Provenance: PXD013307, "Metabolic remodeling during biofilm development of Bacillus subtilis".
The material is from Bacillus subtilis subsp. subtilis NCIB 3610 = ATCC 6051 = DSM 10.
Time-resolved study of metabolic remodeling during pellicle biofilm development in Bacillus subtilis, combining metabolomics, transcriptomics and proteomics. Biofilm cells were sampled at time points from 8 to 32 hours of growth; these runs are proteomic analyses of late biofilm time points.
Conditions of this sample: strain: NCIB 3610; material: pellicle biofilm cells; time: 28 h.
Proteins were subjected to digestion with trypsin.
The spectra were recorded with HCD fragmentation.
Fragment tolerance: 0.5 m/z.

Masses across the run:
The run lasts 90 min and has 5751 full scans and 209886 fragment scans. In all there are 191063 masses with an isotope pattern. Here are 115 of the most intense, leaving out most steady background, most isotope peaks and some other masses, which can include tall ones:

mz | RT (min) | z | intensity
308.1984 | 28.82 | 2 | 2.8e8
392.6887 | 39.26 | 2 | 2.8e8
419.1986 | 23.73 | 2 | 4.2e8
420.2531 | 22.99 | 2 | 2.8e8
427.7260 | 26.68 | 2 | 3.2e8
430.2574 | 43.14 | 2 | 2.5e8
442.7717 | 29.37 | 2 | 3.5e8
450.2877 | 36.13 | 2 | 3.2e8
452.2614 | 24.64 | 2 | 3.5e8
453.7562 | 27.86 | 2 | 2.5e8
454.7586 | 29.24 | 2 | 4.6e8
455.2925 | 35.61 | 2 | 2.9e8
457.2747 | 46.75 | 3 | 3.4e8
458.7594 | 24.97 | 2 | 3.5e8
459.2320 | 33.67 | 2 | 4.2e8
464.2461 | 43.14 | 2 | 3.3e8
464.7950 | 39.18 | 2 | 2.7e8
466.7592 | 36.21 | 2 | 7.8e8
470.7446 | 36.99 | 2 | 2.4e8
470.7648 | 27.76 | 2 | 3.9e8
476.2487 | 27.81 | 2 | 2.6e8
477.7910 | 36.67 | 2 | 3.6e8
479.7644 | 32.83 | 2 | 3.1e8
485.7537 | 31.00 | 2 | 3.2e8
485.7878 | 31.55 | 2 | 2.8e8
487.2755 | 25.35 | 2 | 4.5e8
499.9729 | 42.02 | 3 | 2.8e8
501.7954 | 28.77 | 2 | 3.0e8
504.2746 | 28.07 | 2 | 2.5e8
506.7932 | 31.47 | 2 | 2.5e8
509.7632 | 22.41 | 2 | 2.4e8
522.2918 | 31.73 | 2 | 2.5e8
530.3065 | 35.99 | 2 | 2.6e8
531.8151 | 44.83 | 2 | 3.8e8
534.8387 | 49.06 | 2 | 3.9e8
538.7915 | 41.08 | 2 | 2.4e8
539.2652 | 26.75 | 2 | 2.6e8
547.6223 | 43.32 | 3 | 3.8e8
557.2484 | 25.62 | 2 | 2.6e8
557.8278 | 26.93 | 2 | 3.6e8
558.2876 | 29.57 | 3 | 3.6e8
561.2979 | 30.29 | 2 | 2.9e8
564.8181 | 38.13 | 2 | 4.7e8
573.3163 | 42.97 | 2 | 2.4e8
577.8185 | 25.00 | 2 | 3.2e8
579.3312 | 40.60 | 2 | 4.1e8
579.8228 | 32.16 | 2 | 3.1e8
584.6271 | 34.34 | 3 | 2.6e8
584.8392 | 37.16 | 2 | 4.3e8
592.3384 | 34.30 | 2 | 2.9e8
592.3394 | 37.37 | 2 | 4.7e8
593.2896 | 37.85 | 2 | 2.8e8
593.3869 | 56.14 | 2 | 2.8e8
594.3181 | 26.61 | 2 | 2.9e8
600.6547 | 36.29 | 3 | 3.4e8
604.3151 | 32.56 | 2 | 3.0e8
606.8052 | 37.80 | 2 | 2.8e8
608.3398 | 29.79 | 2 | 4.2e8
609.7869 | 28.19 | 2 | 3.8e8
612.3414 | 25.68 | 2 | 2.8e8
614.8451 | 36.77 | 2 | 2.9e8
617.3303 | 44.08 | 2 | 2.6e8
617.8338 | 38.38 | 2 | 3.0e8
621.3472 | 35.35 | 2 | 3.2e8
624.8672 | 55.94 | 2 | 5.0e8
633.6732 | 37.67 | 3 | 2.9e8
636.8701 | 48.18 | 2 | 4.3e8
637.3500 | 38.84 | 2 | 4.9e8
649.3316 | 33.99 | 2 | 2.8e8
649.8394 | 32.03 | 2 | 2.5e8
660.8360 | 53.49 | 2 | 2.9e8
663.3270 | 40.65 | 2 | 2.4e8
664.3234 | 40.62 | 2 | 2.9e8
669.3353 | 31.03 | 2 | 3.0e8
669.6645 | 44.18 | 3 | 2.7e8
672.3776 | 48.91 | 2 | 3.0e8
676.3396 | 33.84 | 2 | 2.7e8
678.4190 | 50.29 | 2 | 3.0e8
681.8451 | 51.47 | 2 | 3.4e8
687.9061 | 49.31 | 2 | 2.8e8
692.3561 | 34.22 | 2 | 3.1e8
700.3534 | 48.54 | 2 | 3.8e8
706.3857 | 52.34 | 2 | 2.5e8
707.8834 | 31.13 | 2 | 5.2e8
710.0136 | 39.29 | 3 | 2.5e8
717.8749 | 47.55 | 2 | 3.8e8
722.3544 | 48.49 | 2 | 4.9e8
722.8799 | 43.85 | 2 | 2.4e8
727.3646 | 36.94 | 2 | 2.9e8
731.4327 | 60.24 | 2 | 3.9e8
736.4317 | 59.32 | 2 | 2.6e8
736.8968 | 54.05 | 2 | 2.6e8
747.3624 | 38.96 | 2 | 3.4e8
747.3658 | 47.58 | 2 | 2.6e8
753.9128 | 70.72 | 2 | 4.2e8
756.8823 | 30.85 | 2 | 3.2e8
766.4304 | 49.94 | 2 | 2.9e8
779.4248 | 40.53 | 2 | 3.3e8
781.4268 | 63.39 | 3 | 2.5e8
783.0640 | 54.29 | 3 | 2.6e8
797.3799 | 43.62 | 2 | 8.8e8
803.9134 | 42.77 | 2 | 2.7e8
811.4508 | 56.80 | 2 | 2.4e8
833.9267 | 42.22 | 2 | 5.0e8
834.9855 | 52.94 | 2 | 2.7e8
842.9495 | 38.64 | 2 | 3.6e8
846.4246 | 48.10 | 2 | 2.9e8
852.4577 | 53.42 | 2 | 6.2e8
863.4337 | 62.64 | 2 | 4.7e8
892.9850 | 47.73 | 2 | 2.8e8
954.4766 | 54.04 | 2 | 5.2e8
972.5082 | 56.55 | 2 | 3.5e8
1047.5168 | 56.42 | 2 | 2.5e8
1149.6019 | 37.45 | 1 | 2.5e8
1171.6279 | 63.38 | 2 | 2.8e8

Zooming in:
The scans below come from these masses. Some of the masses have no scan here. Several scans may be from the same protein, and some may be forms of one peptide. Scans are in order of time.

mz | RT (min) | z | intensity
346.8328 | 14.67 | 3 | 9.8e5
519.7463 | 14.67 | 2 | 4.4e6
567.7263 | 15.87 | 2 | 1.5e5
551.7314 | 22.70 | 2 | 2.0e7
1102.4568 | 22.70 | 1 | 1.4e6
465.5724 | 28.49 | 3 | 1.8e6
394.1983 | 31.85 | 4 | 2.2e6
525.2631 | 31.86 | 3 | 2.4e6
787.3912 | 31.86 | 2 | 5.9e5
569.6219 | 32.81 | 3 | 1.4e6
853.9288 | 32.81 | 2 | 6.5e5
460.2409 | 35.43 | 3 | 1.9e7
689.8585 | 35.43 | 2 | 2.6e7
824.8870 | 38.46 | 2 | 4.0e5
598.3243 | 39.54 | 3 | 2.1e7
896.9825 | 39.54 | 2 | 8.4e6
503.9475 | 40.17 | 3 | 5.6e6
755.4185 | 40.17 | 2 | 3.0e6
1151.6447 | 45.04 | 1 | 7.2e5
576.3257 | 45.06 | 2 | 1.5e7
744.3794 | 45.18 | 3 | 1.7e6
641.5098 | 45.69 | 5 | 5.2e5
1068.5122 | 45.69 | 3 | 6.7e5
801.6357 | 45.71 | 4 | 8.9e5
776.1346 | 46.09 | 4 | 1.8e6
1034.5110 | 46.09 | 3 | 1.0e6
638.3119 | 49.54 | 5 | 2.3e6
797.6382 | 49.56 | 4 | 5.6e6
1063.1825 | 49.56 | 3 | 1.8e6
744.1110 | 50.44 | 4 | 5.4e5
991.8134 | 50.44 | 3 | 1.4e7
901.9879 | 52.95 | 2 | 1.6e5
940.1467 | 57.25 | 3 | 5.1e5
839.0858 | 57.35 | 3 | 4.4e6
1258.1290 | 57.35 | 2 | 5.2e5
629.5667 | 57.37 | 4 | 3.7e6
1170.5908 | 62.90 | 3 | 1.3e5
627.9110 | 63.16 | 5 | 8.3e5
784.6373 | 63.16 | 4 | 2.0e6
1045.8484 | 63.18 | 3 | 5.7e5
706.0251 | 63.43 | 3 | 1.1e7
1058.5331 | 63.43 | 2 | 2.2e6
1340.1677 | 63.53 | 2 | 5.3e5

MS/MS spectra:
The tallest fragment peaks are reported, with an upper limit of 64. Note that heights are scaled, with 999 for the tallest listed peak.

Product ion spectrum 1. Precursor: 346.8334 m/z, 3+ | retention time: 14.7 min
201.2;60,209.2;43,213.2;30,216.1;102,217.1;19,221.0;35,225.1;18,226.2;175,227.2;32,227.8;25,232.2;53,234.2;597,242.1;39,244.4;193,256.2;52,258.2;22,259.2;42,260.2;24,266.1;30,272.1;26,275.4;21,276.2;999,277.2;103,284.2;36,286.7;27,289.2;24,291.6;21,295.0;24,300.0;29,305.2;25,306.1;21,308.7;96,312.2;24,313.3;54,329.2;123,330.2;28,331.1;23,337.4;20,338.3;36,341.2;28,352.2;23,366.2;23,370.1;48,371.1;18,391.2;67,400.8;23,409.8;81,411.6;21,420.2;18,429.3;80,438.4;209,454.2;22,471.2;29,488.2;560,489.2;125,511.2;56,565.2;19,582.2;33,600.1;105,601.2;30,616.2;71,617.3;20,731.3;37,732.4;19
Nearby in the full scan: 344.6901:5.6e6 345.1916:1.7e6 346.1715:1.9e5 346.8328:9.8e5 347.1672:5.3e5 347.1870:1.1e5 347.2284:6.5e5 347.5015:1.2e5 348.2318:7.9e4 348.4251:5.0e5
Peptide candidates:
* YGSDKPDTR, probability 99%
Source protein: Aspartate--tRNA(Asp/Asn) ligase (aspS, O32038)
Matched peaks: b2 221.0; y4^2 or y6^3 244.4; y2 276.2; y5^2 308.7; y3 391.2; y7^2 409.8; y8-18^2 429.3; y8^2 438.4; y4 488.2; y4 13C 489.2; y6 731.3; y6 13C 732.4

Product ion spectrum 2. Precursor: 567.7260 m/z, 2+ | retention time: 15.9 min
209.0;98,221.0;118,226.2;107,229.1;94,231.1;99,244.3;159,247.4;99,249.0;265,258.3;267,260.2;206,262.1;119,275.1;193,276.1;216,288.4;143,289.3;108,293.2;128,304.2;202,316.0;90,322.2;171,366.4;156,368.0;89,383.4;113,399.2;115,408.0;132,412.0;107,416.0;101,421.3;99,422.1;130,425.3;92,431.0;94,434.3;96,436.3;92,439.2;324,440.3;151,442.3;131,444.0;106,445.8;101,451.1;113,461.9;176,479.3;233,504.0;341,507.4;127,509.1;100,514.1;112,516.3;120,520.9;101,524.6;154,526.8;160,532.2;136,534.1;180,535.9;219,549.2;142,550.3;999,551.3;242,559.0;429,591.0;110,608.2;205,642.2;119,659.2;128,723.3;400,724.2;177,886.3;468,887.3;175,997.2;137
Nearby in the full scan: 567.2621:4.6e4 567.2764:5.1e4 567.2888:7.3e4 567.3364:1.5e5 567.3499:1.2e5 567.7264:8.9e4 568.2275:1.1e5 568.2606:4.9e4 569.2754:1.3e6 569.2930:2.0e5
Peptide candidates:
* M[Oxidation]TYDEAM[Oxidation]NK, probability 99%
Source protein: Aspartate--tRNA(Asp/Asn) ligase (aspS, O32038)
Matched peaks: a2 221.0; b2-18 231.1; b2 249.0; b3 412.0; parent-18^2 559.0; y5 608.2; y6 723.3; y6 13C 724.2; y7 886.3; y7 13C 887.3

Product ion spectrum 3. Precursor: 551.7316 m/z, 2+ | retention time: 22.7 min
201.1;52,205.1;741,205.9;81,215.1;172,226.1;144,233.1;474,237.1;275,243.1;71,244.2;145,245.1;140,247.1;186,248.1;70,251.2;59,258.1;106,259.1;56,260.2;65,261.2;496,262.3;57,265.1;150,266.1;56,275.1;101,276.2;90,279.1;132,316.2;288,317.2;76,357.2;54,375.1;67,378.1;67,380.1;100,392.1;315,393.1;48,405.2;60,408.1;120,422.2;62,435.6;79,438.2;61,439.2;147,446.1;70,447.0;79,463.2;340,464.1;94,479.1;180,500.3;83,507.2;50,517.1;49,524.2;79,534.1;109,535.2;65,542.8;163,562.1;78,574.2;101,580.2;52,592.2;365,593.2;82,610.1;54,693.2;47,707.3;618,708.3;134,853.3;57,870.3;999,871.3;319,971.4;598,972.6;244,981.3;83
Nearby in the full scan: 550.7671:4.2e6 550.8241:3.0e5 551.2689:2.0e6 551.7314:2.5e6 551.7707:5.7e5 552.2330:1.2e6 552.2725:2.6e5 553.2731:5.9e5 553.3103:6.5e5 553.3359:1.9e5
Peptide candidates:
* MTYDEAMNK, probability 99%
Source protein: Aspartate--tRNA(Asp/Asn) ligase (aspS, O32038)
Matched peaks: a2 205.1; b2-18 215.1; b2 233.1; y2-18 243.1; y2 261.2; y3-17 375.1; b3-18 378.1; y3 392.1; y3 13C 393.1; y4-17 446.1; y4 463.2; y4 13C 464.1; parent-18^2 542.8; y5-18 574.2; y5 592.2; y5 13C 593.2; b6-18 693.2; y6 707.3; y6 13C 708.3; y7-17 853.3; y7 870.3; y7 13C 871.3; y8 971.4; y8 13C 972.6

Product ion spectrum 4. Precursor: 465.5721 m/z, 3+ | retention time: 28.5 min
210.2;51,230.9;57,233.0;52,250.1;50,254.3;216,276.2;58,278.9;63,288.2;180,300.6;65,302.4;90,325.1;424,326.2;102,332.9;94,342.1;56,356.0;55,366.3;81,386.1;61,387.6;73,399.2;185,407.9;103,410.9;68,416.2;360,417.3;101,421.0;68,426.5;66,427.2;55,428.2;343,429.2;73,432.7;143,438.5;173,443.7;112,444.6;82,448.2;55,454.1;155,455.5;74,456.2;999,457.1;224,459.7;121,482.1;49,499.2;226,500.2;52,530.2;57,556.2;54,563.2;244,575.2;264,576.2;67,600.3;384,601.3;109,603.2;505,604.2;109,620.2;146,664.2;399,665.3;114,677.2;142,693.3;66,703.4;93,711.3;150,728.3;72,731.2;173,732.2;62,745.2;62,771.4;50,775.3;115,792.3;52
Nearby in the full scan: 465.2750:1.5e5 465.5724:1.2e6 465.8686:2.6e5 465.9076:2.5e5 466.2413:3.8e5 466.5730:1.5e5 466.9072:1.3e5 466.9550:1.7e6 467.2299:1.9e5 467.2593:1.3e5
Peptide candidates:
* RPAMFQTM[Oxidation]QLR, probability 99%
Source protein: Aspartate--tRNA(Asp/Asn) ligase (aspS, O32038)
Matched peaks: y2 288.2; b5^2 302.4; b3 325.1; y5^2 332.9; b6^2 366.3; y3-17 399.2; b7-18^2 407.9; y3 416.2; y3 13C 417.3; b4 456.2; b4 13C 457.1; parent-18^3 459.7; y4 563.2; b5 603.2; b5 13C 604.2; y10^2 620.2; y5 664.2; y5 13C 665.3; b6 731.2; b6 13C 732.2; y6 792.3

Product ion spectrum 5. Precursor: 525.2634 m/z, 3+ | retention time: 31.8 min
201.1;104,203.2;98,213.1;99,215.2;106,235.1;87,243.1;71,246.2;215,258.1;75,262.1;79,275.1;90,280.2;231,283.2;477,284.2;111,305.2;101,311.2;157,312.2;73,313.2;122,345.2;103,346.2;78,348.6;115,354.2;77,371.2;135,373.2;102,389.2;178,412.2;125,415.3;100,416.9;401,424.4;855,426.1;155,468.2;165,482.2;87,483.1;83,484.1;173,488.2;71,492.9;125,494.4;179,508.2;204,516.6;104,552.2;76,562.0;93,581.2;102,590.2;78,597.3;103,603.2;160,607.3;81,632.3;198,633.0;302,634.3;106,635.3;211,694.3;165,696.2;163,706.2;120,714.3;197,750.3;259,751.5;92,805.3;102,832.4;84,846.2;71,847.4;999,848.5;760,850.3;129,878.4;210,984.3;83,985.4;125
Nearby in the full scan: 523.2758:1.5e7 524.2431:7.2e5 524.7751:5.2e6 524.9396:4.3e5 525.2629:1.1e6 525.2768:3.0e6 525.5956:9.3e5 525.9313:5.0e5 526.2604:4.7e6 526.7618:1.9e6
Peptide candidates:
* FYAAHHPFTMPVR, probability 99%
Source protein: Aspartate--tRNA(Asp/Asn) ligase (aspS, O32038)
Matched peaks: a2 283.2; b2 311.2; y3 371.2; y7^2 424.4; y8^2 492.9; y9-18^2 552.2; b5 590.2; y5 603.2; y11^2 632.3; y12^2 714.3; y6 750.3; y6 13C 751.5; y7 847.4; y8 984.3

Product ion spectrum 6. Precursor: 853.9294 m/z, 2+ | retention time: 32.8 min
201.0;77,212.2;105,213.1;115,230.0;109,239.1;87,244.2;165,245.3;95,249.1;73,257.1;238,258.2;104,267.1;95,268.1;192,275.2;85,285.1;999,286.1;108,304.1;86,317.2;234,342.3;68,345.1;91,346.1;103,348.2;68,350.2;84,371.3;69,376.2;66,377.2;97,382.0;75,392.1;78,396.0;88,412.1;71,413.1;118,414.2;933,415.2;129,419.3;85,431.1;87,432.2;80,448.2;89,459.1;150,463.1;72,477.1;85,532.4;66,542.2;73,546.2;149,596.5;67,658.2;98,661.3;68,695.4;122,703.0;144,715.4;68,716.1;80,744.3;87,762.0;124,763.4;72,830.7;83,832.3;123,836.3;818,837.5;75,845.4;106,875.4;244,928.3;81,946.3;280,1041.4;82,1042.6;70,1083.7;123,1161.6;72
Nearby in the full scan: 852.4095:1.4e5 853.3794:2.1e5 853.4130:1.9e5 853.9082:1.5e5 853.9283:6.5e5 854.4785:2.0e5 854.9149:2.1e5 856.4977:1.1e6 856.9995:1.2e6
Peptide candidates:
* FHEPLHALTDGGDGLK, probability 99%
Source protein: Release factor glutamine methyltransferase (prmC, P45873)
Matched peaks: a2 257.1; b2-18 267.1; b2 285.1; y3 317.2; b3-18 396.0; b3 414.2; b3 13C 415.2; y11^2 542.2; y6 546.2; y7 661.3; y8-18 or b6-17 744.3; b7 832.3; y9 875.4; y10 946.3; b10 1161.6

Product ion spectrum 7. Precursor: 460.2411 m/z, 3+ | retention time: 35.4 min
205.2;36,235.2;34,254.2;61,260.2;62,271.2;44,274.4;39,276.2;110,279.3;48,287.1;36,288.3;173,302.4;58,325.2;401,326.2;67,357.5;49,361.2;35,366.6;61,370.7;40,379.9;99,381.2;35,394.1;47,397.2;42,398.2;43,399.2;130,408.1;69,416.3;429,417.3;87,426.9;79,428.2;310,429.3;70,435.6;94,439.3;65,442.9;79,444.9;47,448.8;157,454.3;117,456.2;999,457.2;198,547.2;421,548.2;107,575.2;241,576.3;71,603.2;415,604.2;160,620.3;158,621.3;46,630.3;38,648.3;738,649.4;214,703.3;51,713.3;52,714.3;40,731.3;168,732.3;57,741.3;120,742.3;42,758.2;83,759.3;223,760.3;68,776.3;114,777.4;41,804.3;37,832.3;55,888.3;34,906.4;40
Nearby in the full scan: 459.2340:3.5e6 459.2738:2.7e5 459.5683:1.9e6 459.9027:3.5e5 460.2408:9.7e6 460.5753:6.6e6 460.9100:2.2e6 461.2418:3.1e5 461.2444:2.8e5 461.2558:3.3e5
Compared with scan 4, the neutral mass is about 15.99 Da lighter. Recurring here: scan 4's b3, b4, b6, y2 and y3. Shifted by that mass: that scan's y4 to 547.2, y5 to 648.3, y6 to 776.3.
Peptide candidates:
* RPAMFQTMQLR, probability 99%
Source protein: Aspartate--tRNA(Asp/Asn) ligase (aspS, O32038)
Matched peaks: b2 254.2; y2 288.3; b3 325.2; y3-18 398.2; y3-17 399.2; y3 416.3; y3 13C 417.3; a4 428.2; parent-18^3 454.3; b4 456.2; b4 13C 457.2; y4 547.2; y4 13C 548.2; b5 or b10^2 603.2; y5 648.3; y5 13C 649.4; b6 731.3; b6 13C 732.3; y6-17 759.3; y6-17 13C 760.3; y6 776.3; y6 13C 777.4; b7 832.3

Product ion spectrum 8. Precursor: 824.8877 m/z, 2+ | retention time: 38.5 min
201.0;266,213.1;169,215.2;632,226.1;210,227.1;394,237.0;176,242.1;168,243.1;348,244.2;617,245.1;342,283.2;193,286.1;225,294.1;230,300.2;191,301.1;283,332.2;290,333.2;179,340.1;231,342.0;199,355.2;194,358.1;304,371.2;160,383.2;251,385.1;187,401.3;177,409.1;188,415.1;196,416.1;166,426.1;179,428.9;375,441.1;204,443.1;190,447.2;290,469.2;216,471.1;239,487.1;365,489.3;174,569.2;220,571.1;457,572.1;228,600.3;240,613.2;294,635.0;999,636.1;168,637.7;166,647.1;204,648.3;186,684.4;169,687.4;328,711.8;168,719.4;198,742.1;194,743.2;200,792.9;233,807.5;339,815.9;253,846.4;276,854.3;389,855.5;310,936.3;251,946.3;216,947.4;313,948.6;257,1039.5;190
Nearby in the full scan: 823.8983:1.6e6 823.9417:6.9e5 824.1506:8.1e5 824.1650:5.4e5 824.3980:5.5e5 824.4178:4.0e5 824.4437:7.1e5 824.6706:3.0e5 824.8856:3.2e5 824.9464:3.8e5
Peptide candidates:
* EDLELIETAPEDM[Oxidation]K, probability 99%
Source protein: Aspartate--tRNA(Asp/Asn) ligase (aspS, O32038)
Matched peaks: b2-18 227.1; y2 294.1; b3-18 340.1; b3 358.1; y3 409.1; b4-18 469.2; b4 487.1; b5 600.3; y5 635.0; y5 13C 636.1; y7 807.5; parent-18^2 815.9; y8 936.3

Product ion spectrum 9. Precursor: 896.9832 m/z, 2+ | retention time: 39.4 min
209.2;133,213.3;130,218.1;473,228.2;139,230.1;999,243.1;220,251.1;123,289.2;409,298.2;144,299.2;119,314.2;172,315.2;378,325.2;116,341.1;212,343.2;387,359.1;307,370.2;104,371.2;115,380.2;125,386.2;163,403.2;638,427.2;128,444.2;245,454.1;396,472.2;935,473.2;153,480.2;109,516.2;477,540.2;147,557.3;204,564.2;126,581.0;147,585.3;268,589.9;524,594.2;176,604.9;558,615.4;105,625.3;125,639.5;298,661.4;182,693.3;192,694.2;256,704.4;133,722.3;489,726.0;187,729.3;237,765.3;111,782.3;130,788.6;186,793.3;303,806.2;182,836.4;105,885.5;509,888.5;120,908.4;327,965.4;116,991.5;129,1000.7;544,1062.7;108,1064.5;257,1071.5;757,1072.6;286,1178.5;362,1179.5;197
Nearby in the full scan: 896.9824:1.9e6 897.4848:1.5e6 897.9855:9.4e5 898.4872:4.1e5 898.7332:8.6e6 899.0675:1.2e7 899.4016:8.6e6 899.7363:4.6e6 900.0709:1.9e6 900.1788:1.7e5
Peptide candidates:
* TGAIEIHADGVNVLNAAK, probability 99%
Source protein: Aspartate--tRNA(Asp/Asn) ligase (aspS, O32038)
Matched peaks: y2 218.1; b3 230.1; y3 289.2; b4-18 325.2; b4 343.2; y4-17 386.2; y4 403.2; a5 444.2; b5-18 454.1; b5 472.2; b5 13C 473.2; y5 516.2; a6 557.3; b6 585.3; b12^2 589.9; y12^2 604.9; y6 615.4; b13^2 639.5; y13^2 661.4; a7 694.2; b7-18 704.4; b7 722.3; y14^2 726.0; y7 729.3; a8 765.3; b16^2 788.6; b8 793.3; y9 885.5; b9 908.4; b10 965.4; y10 1000.7; b11 1064.5; y11 1071.5; y11 13C 1072.6; b12 1178.5; b12 13C 1179.5

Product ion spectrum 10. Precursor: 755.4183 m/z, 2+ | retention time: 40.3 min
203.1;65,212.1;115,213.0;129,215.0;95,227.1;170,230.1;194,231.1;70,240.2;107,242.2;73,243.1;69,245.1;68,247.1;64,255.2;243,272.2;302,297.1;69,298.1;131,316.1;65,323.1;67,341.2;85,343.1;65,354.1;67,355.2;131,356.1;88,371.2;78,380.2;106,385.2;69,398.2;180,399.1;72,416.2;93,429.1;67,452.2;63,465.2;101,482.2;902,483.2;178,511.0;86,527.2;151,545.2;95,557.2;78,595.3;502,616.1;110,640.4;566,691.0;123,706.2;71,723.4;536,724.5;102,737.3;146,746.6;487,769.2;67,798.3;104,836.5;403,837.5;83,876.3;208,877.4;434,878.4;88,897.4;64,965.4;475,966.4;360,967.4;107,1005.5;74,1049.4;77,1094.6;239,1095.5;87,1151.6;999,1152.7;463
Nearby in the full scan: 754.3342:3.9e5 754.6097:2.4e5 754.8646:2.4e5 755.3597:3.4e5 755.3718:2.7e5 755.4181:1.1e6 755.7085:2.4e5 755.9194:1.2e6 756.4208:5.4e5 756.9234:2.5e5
Peptide candidates:
* ETKGEELQLPLPR, probability 99%
Source protein: Aspartate--tRNA(Asp/Asn) ligase (aspS, O32038)
Matched peaks: a2 203.1; b2-18 213.0; y2 272.2; b3-18 341.2; y3 385.2; b4-18 398.2; b4 416.2; y4-17 465.2; y4 482.2; y4 13C 483.2; b5-18 527.2; b5 545.2; y5 595.3; y11^2 640.4; y12^2 691.0; y6 723.4; y6 13C 724.5; parent-18^2 746.6; b7-18 769.2; y7 836.5; y7 13C 837.5; b8-18 897.4; y8 965.4; y8 13C 966.4; y9 1094.6; y9 13C 1095.5; y10 1151.6; y10 13C 1152.7

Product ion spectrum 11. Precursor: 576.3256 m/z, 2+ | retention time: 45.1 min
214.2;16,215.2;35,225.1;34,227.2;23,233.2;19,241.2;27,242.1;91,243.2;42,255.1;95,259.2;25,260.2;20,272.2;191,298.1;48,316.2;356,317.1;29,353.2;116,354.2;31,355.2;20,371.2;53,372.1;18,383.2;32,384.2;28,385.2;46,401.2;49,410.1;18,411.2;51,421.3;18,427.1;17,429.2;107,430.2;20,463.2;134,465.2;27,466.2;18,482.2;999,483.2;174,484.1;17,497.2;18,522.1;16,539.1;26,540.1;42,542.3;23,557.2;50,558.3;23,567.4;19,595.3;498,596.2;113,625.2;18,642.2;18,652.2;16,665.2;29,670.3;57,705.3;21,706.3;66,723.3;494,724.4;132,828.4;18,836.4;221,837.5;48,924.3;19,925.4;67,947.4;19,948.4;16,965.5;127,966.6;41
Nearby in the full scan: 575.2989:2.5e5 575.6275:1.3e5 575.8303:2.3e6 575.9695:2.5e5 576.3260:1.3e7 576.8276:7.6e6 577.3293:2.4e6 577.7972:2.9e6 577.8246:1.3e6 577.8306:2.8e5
Compared with scan 10, this peptide measures about 358.19 Da lighter. Recurring here: that scan's y2, y3, y4, y5, y6, y7 and y8.
Peptide candidates:
* GEELQLPLPR, probability 99%
Source protein: Aspartate--tRNA(Asp/Asn) ligase (aspS, O32038)
Matched peaks: y2-17 255.1; y2 272.2; b3-18 298.1; b3 316.2; y3 385.2; a4 401.2; b4-18 411.2; b4 429.2; b4 13C 430.2; y4-17 465.2; y4 482.2; y4 13C 483.2; b5-18 539.1; b5-17 540.1; b5 557.2; b5 13C 558.3; y5 595.3; y5 13C 596.2; b6 670.3; y6-17 706.3; y6 723.3; y6 13C 724.4; y7 836.4; y7 13C 837.5; y8 965.5; y8 13C 966.6

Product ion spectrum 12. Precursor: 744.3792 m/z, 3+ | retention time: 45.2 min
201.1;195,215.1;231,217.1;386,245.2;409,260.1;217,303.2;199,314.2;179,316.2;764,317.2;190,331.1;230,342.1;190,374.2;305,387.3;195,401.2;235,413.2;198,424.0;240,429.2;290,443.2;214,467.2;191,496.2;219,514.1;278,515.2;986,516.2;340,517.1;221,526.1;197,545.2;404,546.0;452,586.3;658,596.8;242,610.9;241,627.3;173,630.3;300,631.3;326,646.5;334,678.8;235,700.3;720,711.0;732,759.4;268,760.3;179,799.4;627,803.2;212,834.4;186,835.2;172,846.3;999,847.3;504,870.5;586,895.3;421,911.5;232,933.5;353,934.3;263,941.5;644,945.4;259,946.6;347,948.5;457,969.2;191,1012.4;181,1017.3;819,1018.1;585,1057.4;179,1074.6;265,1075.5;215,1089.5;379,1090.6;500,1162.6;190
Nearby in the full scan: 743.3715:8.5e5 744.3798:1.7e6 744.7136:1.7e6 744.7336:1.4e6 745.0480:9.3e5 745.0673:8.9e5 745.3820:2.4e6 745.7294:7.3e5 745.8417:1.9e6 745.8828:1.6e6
Peptide candidates:
* TPPFAISDQAEEVSEDVRLK, probability 99%
Source protein: Aspartate--tRNA(Asp/Asn) ligase (aspS, O32038)
Matched peaks: y2 260.1; y7^2 424.0; b4 443.2; b5-18 496.2; b5 514.1; y4 or b10^2 515.2; b6 627.3; y5 630.3; y19^3 711.0; y6 or y13^2 759.4; y14^2 803.2; y7 846.3; y7 13C 847.3; y16^2 895.3; y8 945.4; y18^2 1017.3; y9 1074.6; y9 13C 1075.5

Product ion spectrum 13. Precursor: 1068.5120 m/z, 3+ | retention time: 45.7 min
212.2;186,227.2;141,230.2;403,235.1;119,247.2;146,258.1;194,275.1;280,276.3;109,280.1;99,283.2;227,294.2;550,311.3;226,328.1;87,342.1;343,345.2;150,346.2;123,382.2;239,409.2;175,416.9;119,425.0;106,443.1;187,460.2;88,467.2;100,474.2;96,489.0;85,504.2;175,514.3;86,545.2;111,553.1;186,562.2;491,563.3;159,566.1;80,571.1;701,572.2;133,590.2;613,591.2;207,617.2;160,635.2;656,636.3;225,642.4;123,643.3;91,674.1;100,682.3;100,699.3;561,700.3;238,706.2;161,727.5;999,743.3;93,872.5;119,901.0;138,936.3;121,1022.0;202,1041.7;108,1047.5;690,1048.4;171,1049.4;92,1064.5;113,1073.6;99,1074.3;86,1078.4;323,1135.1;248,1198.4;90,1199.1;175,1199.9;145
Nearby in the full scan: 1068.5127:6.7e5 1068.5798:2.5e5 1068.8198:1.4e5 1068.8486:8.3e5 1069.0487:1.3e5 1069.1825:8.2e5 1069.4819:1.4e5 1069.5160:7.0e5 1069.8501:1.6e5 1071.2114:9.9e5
Relative to scan 8, the neutral mass is about 1554.75 Da heavier. The peaks in common include scan 8's y2, y3, y5 and y8.
Peptide candidates:
* FYAAHHPFTMPVREDLELIETAPEDM[Oxidation]K, probability 99%
Source protein: Aspartate--tRNA(Asp/Asn) ligase (aspS, O32038)
Matched peaks: a2 283.2; y2 294.2; b2 311.3; b3 382.2; y3 409.2; b14^3 or a5 562.2; b5 590.2; b5 13C 591.2; y5-18 617.2; y5 635.2; y5 13C 636.3; y6 706.2; b6 727.5; y8 936.3; b17^2 1022.0; b18^2 1078.4; b20^2 1199.1

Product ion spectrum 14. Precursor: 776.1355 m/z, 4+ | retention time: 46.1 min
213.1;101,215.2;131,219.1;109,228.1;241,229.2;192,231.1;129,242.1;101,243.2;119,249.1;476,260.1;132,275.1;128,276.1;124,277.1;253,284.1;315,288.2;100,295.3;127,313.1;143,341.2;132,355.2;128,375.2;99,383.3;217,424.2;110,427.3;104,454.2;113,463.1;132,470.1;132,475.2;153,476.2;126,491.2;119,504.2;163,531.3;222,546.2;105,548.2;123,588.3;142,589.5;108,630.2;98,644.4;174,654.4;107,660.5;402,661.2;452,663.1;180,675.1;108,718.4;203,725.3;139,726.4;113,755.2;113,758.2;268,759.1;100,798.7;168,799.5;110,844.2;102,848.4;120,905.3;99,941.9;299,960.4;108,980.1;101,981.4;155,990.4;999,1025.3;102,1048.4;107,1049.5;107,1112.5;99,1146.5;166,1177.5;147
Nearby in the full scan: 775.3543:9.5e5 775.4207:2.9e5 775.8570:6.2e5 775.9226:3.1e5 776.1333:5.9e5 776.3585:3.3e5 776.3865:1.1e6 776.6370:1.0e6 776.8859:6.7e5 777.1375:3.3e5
Peptide candidates:
* TASASC[Carbamidomethyl]LMTEAPGEVSDAQLDELHLSIKK, probability 90%
Source protein: Aspartate--tRNA(Asp/Asn) ligase (aspS, O32038)
Matched peaks: b3 260.1; y2 275.1; b4-18 313.1; y4 475.2; y5 588.3; y18^3 660.5; y6 725.3; y15^2 848.4; b9-18 905.3; y18^2 990.4; y19^2 1025.3

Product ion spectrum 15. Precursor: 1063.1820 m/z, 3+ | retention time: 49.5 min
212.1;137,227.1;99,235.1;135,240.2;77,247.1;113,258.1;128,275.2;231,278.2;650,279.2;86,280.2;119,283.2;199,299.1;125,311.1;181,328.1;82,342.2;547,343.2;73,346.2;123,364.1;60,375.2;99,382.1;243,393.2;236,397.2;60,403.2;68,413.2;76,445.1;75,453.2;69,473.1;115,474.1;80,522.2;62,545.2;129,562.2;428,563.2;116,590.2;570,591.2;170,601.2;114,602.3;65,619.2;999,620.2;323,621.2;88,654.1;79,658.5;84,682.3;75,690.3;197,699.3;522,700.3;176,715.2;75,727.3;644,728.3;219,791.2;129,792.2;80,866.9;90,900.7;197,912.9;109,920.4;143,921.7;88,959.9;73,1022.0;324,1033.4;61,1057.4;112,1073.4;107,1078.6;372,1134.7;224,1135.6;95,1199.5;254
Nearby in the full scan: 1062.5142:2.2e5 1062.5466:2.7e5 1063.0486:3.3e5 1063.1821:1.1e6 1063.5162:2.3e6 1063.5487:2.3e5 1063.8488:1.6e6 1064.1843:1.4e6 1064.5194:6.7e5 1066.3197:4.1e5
Relative to scan 13, this peptide measures about 15.99 Da lighter. Shared peaks include scan 13's b2, b3, b5, b6 and b20^2. Moved by the same mass: that scan's y2 to 278.2, y3 to 393.2, y5 to 619.2, y6 to 690.3, y8 to 920.4.
Peptide candidates:
* FYAAHHPFTMPVREDLELIETAPEDMK, probability 99%
Source protein: Aspartate--tRNA(Asp/Asn) ligase (aspS, O32038)
Matched peaks: y2 278.2; a2 283.2; b2 311.1; y3-18 375.2; b3 382.1; y3 393.2; b7^2 413.2; b4 453.2; y4 522.2; b14^3 or a5 562.2; b5 590.2; b5 13C 591.2; y5-18 601.2; y5 619.2; y5 13C 620.2; y6 690.3; a6 699.3; b6 727.3; b6 13C 728.3; y7 791.2; y7 13C 792.2; y22^3 866.9; b15^2 900.7; y8 920.4; y25^3 959.9; y9 1033.4; parent-18^3 1057.4; b19^2 1134.7; b20^2 1199.5

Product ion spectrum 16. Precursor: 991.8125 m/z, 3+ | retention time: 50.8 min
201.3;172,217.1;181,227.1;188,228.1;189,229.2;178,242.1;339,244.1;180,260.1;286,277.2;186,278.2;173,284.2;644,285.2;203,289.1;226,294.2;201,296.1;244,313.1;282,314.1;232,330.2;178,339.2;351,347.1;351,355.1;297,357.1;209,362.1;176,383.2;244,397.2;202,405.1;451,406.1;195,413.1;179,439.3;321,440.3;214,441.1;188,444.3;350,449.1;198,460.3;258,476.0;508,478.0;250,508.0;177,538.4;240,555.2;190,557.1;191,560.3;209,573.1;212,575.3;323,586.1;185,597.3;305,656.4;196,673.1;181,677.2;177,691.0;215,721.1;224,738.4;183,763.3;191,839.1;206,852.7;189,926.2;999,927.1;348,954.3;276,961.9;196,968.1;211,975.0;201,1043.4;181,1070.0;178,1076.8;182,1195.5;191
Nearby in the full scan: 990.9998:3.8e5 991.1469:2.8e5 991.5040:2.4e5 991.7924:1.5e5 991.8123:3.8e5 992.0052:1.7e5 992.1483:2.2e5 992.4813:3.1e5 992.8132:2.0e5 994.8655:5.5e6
Relative to scan 14, the neutral mass is about 128.10 Da lighter. Moved by the same mass, divided by the ion's charge: that scan's y4 to 347.1 (y3 here), y5 to 460.3 (y4 here), y6 to 597.3 (y5 here), y18^2 to 926.2 (y17^2 here).
Peptide candidates:
* TASASC[Carbamidomethyl]LMTEAPGEVSDAQLDELHLSIK, probability 90%
Source protein: Aspartate--tRNA(Asp/Asn) ligase (aspS, O32038)
Matched peaks: y2-18 or b3-18 242.1; y2 260.1; b4-18 313.1; y3-17 330.2; y3 347.1; y4 460.3; y5 597.3; b7-18 673.1; y17^2 926.2; y8 or b19^2 954.3; y18^2 961.9; y20^2 1076.8; y10 1195.5

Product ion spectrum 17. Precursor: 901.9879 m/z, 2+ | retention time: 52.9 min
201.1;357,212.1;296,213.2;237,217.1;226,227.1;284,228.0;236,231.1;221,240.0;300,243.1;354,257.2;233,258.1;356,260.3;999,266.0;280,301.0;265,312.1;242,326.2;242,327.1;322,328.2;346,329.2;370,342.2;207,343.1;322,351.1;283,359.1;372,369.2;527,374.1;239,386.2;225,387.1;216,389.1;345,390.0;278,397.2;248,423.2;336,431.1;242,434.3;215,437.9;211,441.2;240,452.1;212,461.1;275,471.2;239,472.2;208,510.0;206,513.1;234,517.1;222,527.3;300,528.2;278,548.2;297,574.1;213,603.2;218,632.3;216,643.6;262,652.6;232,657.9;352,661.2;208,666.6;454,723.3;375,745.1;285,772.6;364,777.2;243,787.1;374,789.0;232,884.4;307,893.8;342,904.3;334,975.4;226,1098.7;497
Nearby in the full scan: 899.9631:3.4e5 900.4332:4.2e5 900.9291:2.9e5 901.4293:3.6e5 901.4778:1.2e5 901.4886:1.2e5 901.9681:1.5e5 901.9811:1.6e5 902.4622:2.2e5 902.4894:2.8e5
Peptide candidates: unknown

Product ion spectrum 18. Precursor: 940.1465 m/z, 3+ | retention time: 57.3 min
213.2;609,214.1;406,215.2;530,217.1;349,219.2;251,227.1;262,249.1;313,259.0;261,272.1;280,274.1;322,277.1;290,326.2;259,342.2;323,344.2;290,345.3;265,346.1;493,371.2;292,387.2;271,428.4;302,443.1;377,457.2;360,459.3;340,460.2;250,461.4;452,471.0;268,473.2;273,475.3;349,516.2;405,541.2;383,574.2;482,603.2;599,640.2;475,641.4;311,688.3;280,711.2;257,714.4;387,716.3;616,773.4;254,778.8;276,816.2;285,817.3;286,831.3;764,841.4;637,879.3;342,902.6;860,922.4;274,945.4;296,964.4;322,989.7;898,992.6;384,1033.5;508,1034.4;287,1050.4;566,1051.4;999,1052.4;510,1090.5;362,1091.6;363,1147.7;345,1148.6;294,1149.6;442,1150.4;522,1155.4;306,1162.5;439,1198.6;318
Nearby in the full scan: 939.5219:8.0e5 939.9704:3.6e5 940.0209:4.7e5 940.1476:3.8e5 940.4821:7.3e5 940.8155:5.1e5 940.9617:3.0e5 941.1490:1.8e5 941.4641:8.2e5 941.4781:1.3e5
Peptide candidates:
* KADIIVSNPPYISEEEMADLSEIVR, probability 99%
Source protein: Release factor glutamine methyltransferase (prmC, P45873)
Matched peaks: y4^2 259.0; y2 274.1; y3 387.2; y4 516.2; b5 541.2; y5 603.2; y12^2 711.2; y6 716.3; y7 831.3; b8 841.4; y17^2 989.7; y9 1033.5; y9 13C 1034.4; y19^2 1090.5; y10 1162.5; b11 1198.6

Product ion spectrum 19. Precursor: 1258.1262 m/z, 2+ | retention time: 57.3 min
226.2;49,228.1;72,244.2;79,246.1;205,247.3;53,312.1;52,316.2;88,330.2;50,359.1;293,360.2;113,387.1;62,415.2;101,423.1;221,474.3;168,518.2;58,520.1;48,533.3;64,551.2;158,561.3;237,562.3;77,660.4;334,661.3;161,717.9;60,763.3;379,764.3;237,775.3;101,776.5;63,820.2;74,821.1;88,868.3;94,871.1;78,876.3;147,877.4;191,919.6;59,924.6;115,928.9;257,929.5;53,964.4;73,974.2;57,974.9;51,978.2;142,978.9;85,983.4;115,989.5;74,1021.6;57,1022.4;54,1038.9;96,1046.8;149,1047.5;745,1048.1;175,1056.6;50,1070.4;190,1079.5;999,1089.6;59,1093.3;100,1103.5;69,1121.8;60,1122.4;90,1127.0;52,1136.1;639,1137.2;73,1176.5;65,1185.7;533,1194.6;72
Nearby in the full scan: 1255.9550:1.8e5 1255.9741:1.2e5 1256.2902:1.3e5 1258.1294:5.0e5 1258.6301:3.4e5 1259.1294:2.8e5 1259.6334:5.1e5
Peptide candidates:
* YGSDKPDTRFDMLLTDVSDIVK, probability 99%
Source protein: Aspartate--tRNA(Asp/Asn) ligase (aspS, O32038)
Matched peaks: y2-18 228.1; y2 246.1; y3 359.1; b4 423.1; y4 474.3; b5-18 533.3; b5 551.2; y5 561.3; y5 13C 562.3; y6 660.4; y6 13C 661.3; b7 763.3; b7 13C 764.3; y7 775.3; y8 876.3; y15^2 877.4; y9 989.5; y18^2 1047.5; b19^2 1079.5

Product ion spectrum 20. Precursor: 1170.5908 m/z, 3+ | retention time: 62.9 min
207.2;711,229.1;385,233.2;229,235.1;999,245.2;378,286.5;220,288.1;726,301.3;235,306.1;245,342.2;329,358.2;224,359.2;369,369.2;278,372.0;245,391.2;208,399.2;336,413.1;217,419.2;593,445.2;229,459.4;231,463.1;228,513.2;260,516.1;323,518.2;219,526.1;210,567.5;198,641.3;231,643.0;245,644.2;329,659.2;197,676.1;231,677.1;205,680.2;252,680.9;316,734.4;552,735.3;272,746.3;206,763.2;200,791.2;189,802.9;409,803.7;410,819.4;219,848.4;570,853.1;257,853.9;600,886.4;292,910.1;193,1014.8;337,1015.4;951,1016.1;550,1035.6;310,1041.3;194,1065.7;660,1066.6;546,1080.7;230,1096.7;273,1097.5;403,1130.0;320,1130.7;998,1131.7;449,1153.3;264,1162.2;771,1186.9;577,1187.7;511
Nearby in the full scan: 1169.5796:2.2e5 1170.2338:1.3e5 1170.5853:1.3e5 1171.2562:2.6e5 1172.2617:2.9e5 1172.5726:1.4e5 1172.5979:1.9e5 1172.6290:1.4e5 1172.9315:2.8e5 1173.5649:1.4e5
Peptide candidates:
* SFLDENGFLDIETPILTGSTPEGARDYLVPSR, probability 90%
Source protein: Aspartate--tRNA(Asp/Asn) ligase (aspS, O32038)
Matched peaks: a2 207.2; b2 235.1; y5^2 286.5; y3 359.2; b4-18 445.2; b4 463.1; y10^2 567.5; y6 734.4; y6 13C 735.3; b7-17 746.3; b7 763.2; y15^2 802.9; y16^2 853.9; y17^2 910.1; y19^2 1015.4; y20^2 1065.7; y21^2 1130.0; y22^2 1186.9

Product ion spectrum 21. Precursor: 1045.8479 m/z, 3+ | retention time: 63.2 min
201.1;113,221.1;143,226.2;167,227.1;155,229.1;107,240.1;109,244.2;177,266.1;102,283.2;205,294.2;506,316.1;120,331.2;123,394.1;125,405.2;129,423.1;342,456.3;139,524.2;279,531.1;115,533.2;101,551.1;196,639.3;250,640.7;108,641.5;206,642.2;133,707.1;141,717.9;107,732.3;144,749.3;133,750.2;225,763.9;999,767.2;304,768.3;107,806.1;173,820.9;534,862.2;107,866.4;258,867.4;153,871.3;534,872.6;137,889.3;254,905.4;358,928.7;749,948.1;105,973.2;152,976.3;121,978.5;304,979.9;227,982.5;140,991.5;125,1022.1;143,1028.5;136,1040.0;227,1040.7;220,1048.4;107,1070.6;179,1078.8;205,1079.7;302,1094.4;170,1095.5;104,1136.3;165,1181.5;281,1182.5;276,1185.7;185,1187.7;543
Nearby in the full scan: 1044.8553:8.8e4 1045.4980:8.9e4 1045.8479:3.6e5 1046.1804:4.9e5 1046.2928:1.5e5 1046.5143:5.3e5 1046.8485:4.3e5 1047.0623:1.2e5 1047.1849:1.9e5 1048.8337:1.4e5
Relative to scan 19, the neutral mass is about 620.28 Da heavier. Recurring here: scan 19's b5. Shifted by that mass: that scan's y2 to 866.4 (y7 here), y4 to 1094.4 (y9 here), y5 to 1181.5 (y10 here).
Peptide candidates:
* YGSDKPDTRFDMLLTDVSDIVKDTEFK, probability 99%
Source protein: Aspartate--tRNA(Asp/Asn) ligase (aspS, O32038)
Matched peaks: b2 221.1; y2 294.2; y3-18 or b4-18 405.2; y3 or b4 423.1; y4 524.2; b5-18 533.2; b5 551.1; y5 639.3; y11^2 640.7; y6-18 or y13^2 749.3; b13^2 763.9; y6 767.2; y6 13C 768.3; b14^2 820.9; y7 866.4; y7 13C 867.4; b15^2 or b23^3 871.3; y23^3 or b24^3 905.4; b16^2 928.7; parent-18^3 1040.0; b19^2 1078.8; y9 1094.4; y9 13C 1095.5; y10 1181.5

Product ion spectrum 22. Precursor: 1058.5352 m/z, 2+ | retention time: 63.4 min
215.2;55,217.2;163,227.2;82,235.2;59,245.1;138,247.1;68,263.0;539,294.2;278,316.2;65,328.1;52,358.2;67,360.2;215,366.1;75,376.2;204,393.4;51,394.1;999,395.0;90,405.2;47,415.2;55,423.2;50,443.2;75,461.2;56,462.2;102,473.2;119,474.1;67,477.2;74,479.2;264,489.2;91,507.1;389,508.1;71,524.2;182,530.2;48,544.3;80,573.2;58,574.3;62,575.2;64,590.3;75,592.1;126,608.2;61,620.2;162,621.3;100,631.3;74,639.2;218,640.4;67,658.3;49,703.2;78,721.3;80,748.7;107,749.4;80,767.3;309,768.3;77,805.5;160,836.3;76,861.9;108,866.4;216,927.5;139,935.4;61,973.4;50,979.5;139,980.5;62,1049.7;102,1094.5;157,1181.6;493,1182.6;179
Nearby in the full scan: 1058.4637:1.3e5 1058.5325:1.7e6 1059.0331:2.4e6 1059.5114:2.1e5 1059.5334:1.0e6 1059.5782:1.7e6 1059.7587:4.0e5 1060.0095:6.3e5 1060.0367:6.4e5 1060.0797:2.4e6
Against scan 21, this peptide measures about 1019.47 Da lighter. Shared peaks include that scan's y2, y4, y5, y6, y7, y9 and y10.
Peptide candidates:
* FDMLLTDVSDIVKDTEFK, probability 99%
Source protein: Aspartate--tRNA(Asp/Asn) ligase (aspS, O32038)
Matched peaks: b2-18 245.1; b2 263.0; y2 294.2; a3 366.1; b3-18 376.2; b3 394.1; b3 13C 395.0; y3-18 405.2; y3 423.2; a4 479.2; b4-18 489.2; b4 507.1; b4 13C 508.1; y4 524.2; b5 620.2; y5 639.2; y5 13C 640.4; b6-18 703.2; b6 721.3; y13^2 748.7; y6 767.3; y6 13C 768.3; y14^2 805.5; b7 836.3; y15^2 861.9; y7 866.4; y16^2 927.5; b8 935.4; y8 979.5; y8 13C 980.5; parent-18^2 1049.7; y9 1094.5; y10 1181.6; y10 13C 1182.6

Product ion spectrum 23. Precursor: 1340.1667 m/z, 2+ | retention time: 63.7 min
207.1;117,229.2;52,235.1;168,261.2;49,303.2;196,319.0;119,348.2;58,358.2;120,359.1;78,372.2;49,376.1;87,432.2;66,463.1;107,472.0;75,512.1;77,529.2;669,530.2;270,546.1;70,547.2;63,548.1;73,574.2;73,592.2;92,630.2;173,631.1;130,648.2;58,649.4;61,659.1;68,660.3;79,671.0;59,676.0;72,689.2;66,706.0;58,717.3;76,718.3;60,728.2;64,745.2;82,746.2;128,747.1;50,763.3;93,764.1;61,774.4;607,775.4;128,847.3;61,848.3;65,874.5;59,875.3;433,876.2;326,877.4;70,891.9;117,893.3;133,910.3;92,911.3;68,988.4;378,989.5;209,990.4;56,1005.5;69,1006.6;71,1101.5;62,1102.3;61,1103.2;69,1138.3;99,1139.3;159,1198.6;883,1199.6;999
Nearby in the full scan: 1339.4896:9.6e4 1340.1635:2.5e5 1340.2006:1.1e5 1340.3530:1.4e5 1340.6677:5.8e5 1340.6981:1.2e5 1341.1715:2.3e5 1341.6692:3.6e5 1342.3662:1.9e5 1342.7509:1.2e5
Relative to scan 20, this peptide measures about 830.43 Da lighter. Shared peaks include that scan's b2, b4 and b7.
Peptide candidates:
* SFLDENGFLDIETPILTGSTPEGAR, probability 99%
Source protein: Aspartate--tRNA(Asp/Asn) ligase (aspS, O32038)
Matched peaks: a2 207.1; b2 235.1; y3 303.2; b3 348.2; y4 432.2; b4 463.1; y5-17 512.1; y5 529.2; y5 13C 530.2; b5-18 574.2; b5 592.2; y6 630.2; b6-17 689.2; y7 717.3; b7-18 745.2; b7-17 746.2; b7-17 13C 747.1; b7 763.3; y8 774.4; y8 13C 775.4; y9 875.3; b8-17 893.3; b8 910.3; b8 13C 911.3; y10 988.4; y10 13C 989.5; b9-18 1005.5; y11 1101.5; b10 1138.3; y12 1198.6

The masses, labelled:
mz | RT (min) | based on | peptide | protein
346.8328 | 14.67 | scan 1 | YGSDKPDTR | aspS
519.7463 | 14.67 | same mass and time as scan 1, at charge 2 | YGSDKPDTR | aspS
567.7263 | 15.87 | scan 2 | M[Oxidation]TYDEAM[Oxidation]NK | aspS
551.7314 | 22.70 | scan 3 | MTYDEAMNK | aspS
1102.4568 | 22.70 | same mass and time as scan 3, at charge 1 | MTYDEAMNK | aspS
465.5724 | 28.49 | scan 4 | RPAMFQTM[Oxidation]QLR | aspS
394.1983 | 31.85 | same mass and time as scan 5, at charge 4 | FYAAHHPFTMPVR | aspS
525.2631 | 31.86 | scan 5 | FYAAHHPFTMPVR | aspS
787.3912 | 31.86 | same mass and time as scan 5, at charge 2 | FYAAHHPFTMPVR | aspS
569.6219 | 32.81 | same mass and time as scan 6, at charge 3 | FHEPLHALTDGGDGLK | prmC
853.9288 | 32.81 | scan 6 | FHEPLHALTDGGDGLK | prmC
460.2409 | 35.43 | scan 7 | RPAMFQTMQLR | aspS
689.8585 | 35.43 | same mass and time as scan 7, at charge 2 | RPAMFQTMQLR | aspS
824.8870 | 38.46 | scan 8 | EDLELIETAPEDM[Oxidation]K | aspS
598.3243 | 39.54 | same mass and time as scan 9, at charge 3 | TGAIEIHADGVNVLNAAK | aspS
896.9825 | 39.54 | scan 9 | TGAIEIHADGVNVLNAAK | aspS
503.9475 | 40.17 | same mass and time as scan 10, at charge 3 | ETKGEELQLPLPR | aspS
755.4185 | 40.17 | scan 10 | ETKGEELQLPLPR | aspS
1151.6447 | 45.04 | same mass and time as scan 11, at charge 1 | GEELQLPLPR | aspS
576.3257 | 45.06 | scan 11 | GEELQLPLPR | aspS
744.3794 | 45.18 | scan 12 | TPPFAISDQAEEVSEDVRLK | aspS
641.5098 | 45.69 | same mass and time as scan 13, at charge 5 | FYAAHHPFTMPVREDLELIETAPEDM[Oxidation]K | aspS
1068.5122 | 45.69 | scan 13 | FYAAHHPFTMPVREDLELIETAPEDM[Oxidation]K | aspS
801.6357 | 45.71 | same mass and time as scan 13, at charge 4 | FYAAHHPFTMPVREDLELIETAPEDM[Oxidation]K | aspS
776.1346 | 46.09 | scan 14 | TASASC[Carbamidomethyl]LMTEAPGEVSDAQLDELHLSIKK | aspS
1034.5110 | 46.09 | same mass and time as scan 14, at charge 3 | TASASC[Carbamidomethyl]LMTEAPGEVSDAQLDELHLSIKK | aspS
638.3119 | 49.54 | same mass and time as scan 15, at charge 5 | FYAAHHPFTMPVREDLELIETAPEDMK | aspS
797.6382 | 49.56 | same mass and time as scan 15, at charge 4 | FYAAHHPFTMPVREDLELIETAPEDMK | aspS
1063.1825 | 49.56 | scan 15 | FYAAHHPFTMPVREDLELIETAPEDMK | aspS
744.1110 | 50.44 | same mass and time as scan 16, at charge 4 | TASASC[Carbamidomethyl]LMTEAPGEVSDAQLDELHLSIK | aspS
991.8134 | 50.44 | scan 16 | TASASC[Carbamidomethyl]LMTEAPGEVSDAQLDELHLSIK | aspS
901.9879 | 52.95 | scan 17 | unlabelled | -
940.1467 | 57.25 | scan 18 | KADIIVSNPPYISEEEMADLSEIVR | prmC
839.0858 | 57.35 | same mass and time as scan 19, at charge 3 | YGSDKPDTRFDMLLTDVSDIVK | aspS
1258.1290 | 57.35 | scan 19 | YGSDKPDTRFDMLLTDVSDIVK | aspS
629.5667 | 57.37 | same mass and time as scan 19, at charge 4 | YGSDKPDTRFDMLLTDVSDIVK | aspS
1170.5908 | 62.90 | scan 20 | SFLDENGFLDIETPILTGSTPEGARDYLVPSR | aspS
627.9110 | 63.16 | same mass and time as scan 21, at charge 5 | YGSDKPDTRFDMLLTDVSDIVKDTEFK | aspS
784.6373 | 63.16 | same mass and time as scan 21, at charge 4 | YGSDKPDTRFDMLLTDVSDIVKDTEFK | aspS
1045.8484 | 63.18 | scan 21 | YGSDKPDTRFDMLLTDVSDIVKDTEFK | aspS
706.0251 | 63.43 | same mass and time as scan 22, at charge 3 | FDMLLTDVSDIVKDTEFK | aspS
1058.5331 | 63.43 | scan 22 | FDMLLTDVSDIVKDTEFK | aspS
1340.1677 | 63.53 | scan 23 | SFLDENGFLDIETPILTGSTPEGAR | aspS

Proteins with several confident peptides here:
- Scans 1, 2, 3, 4, 5, 7, 8, 9, 10, 11, 12, 13, 14, 15, 16, 19, 20, 21, 22 and 23: 17 peptides of Aspartate--tRNA(Asp/Asn) ligase (aspS, O32038). These scans cover residues 92-129, 137-147, 156-187, 264-312, 447-473 and 560-588 of its 592 residues.
- Scans 6 and 18: 2 peptides of Release factor glutamine methyltransferase (prmC, P45873). These scans cover residues 183-223 of its 288 residues.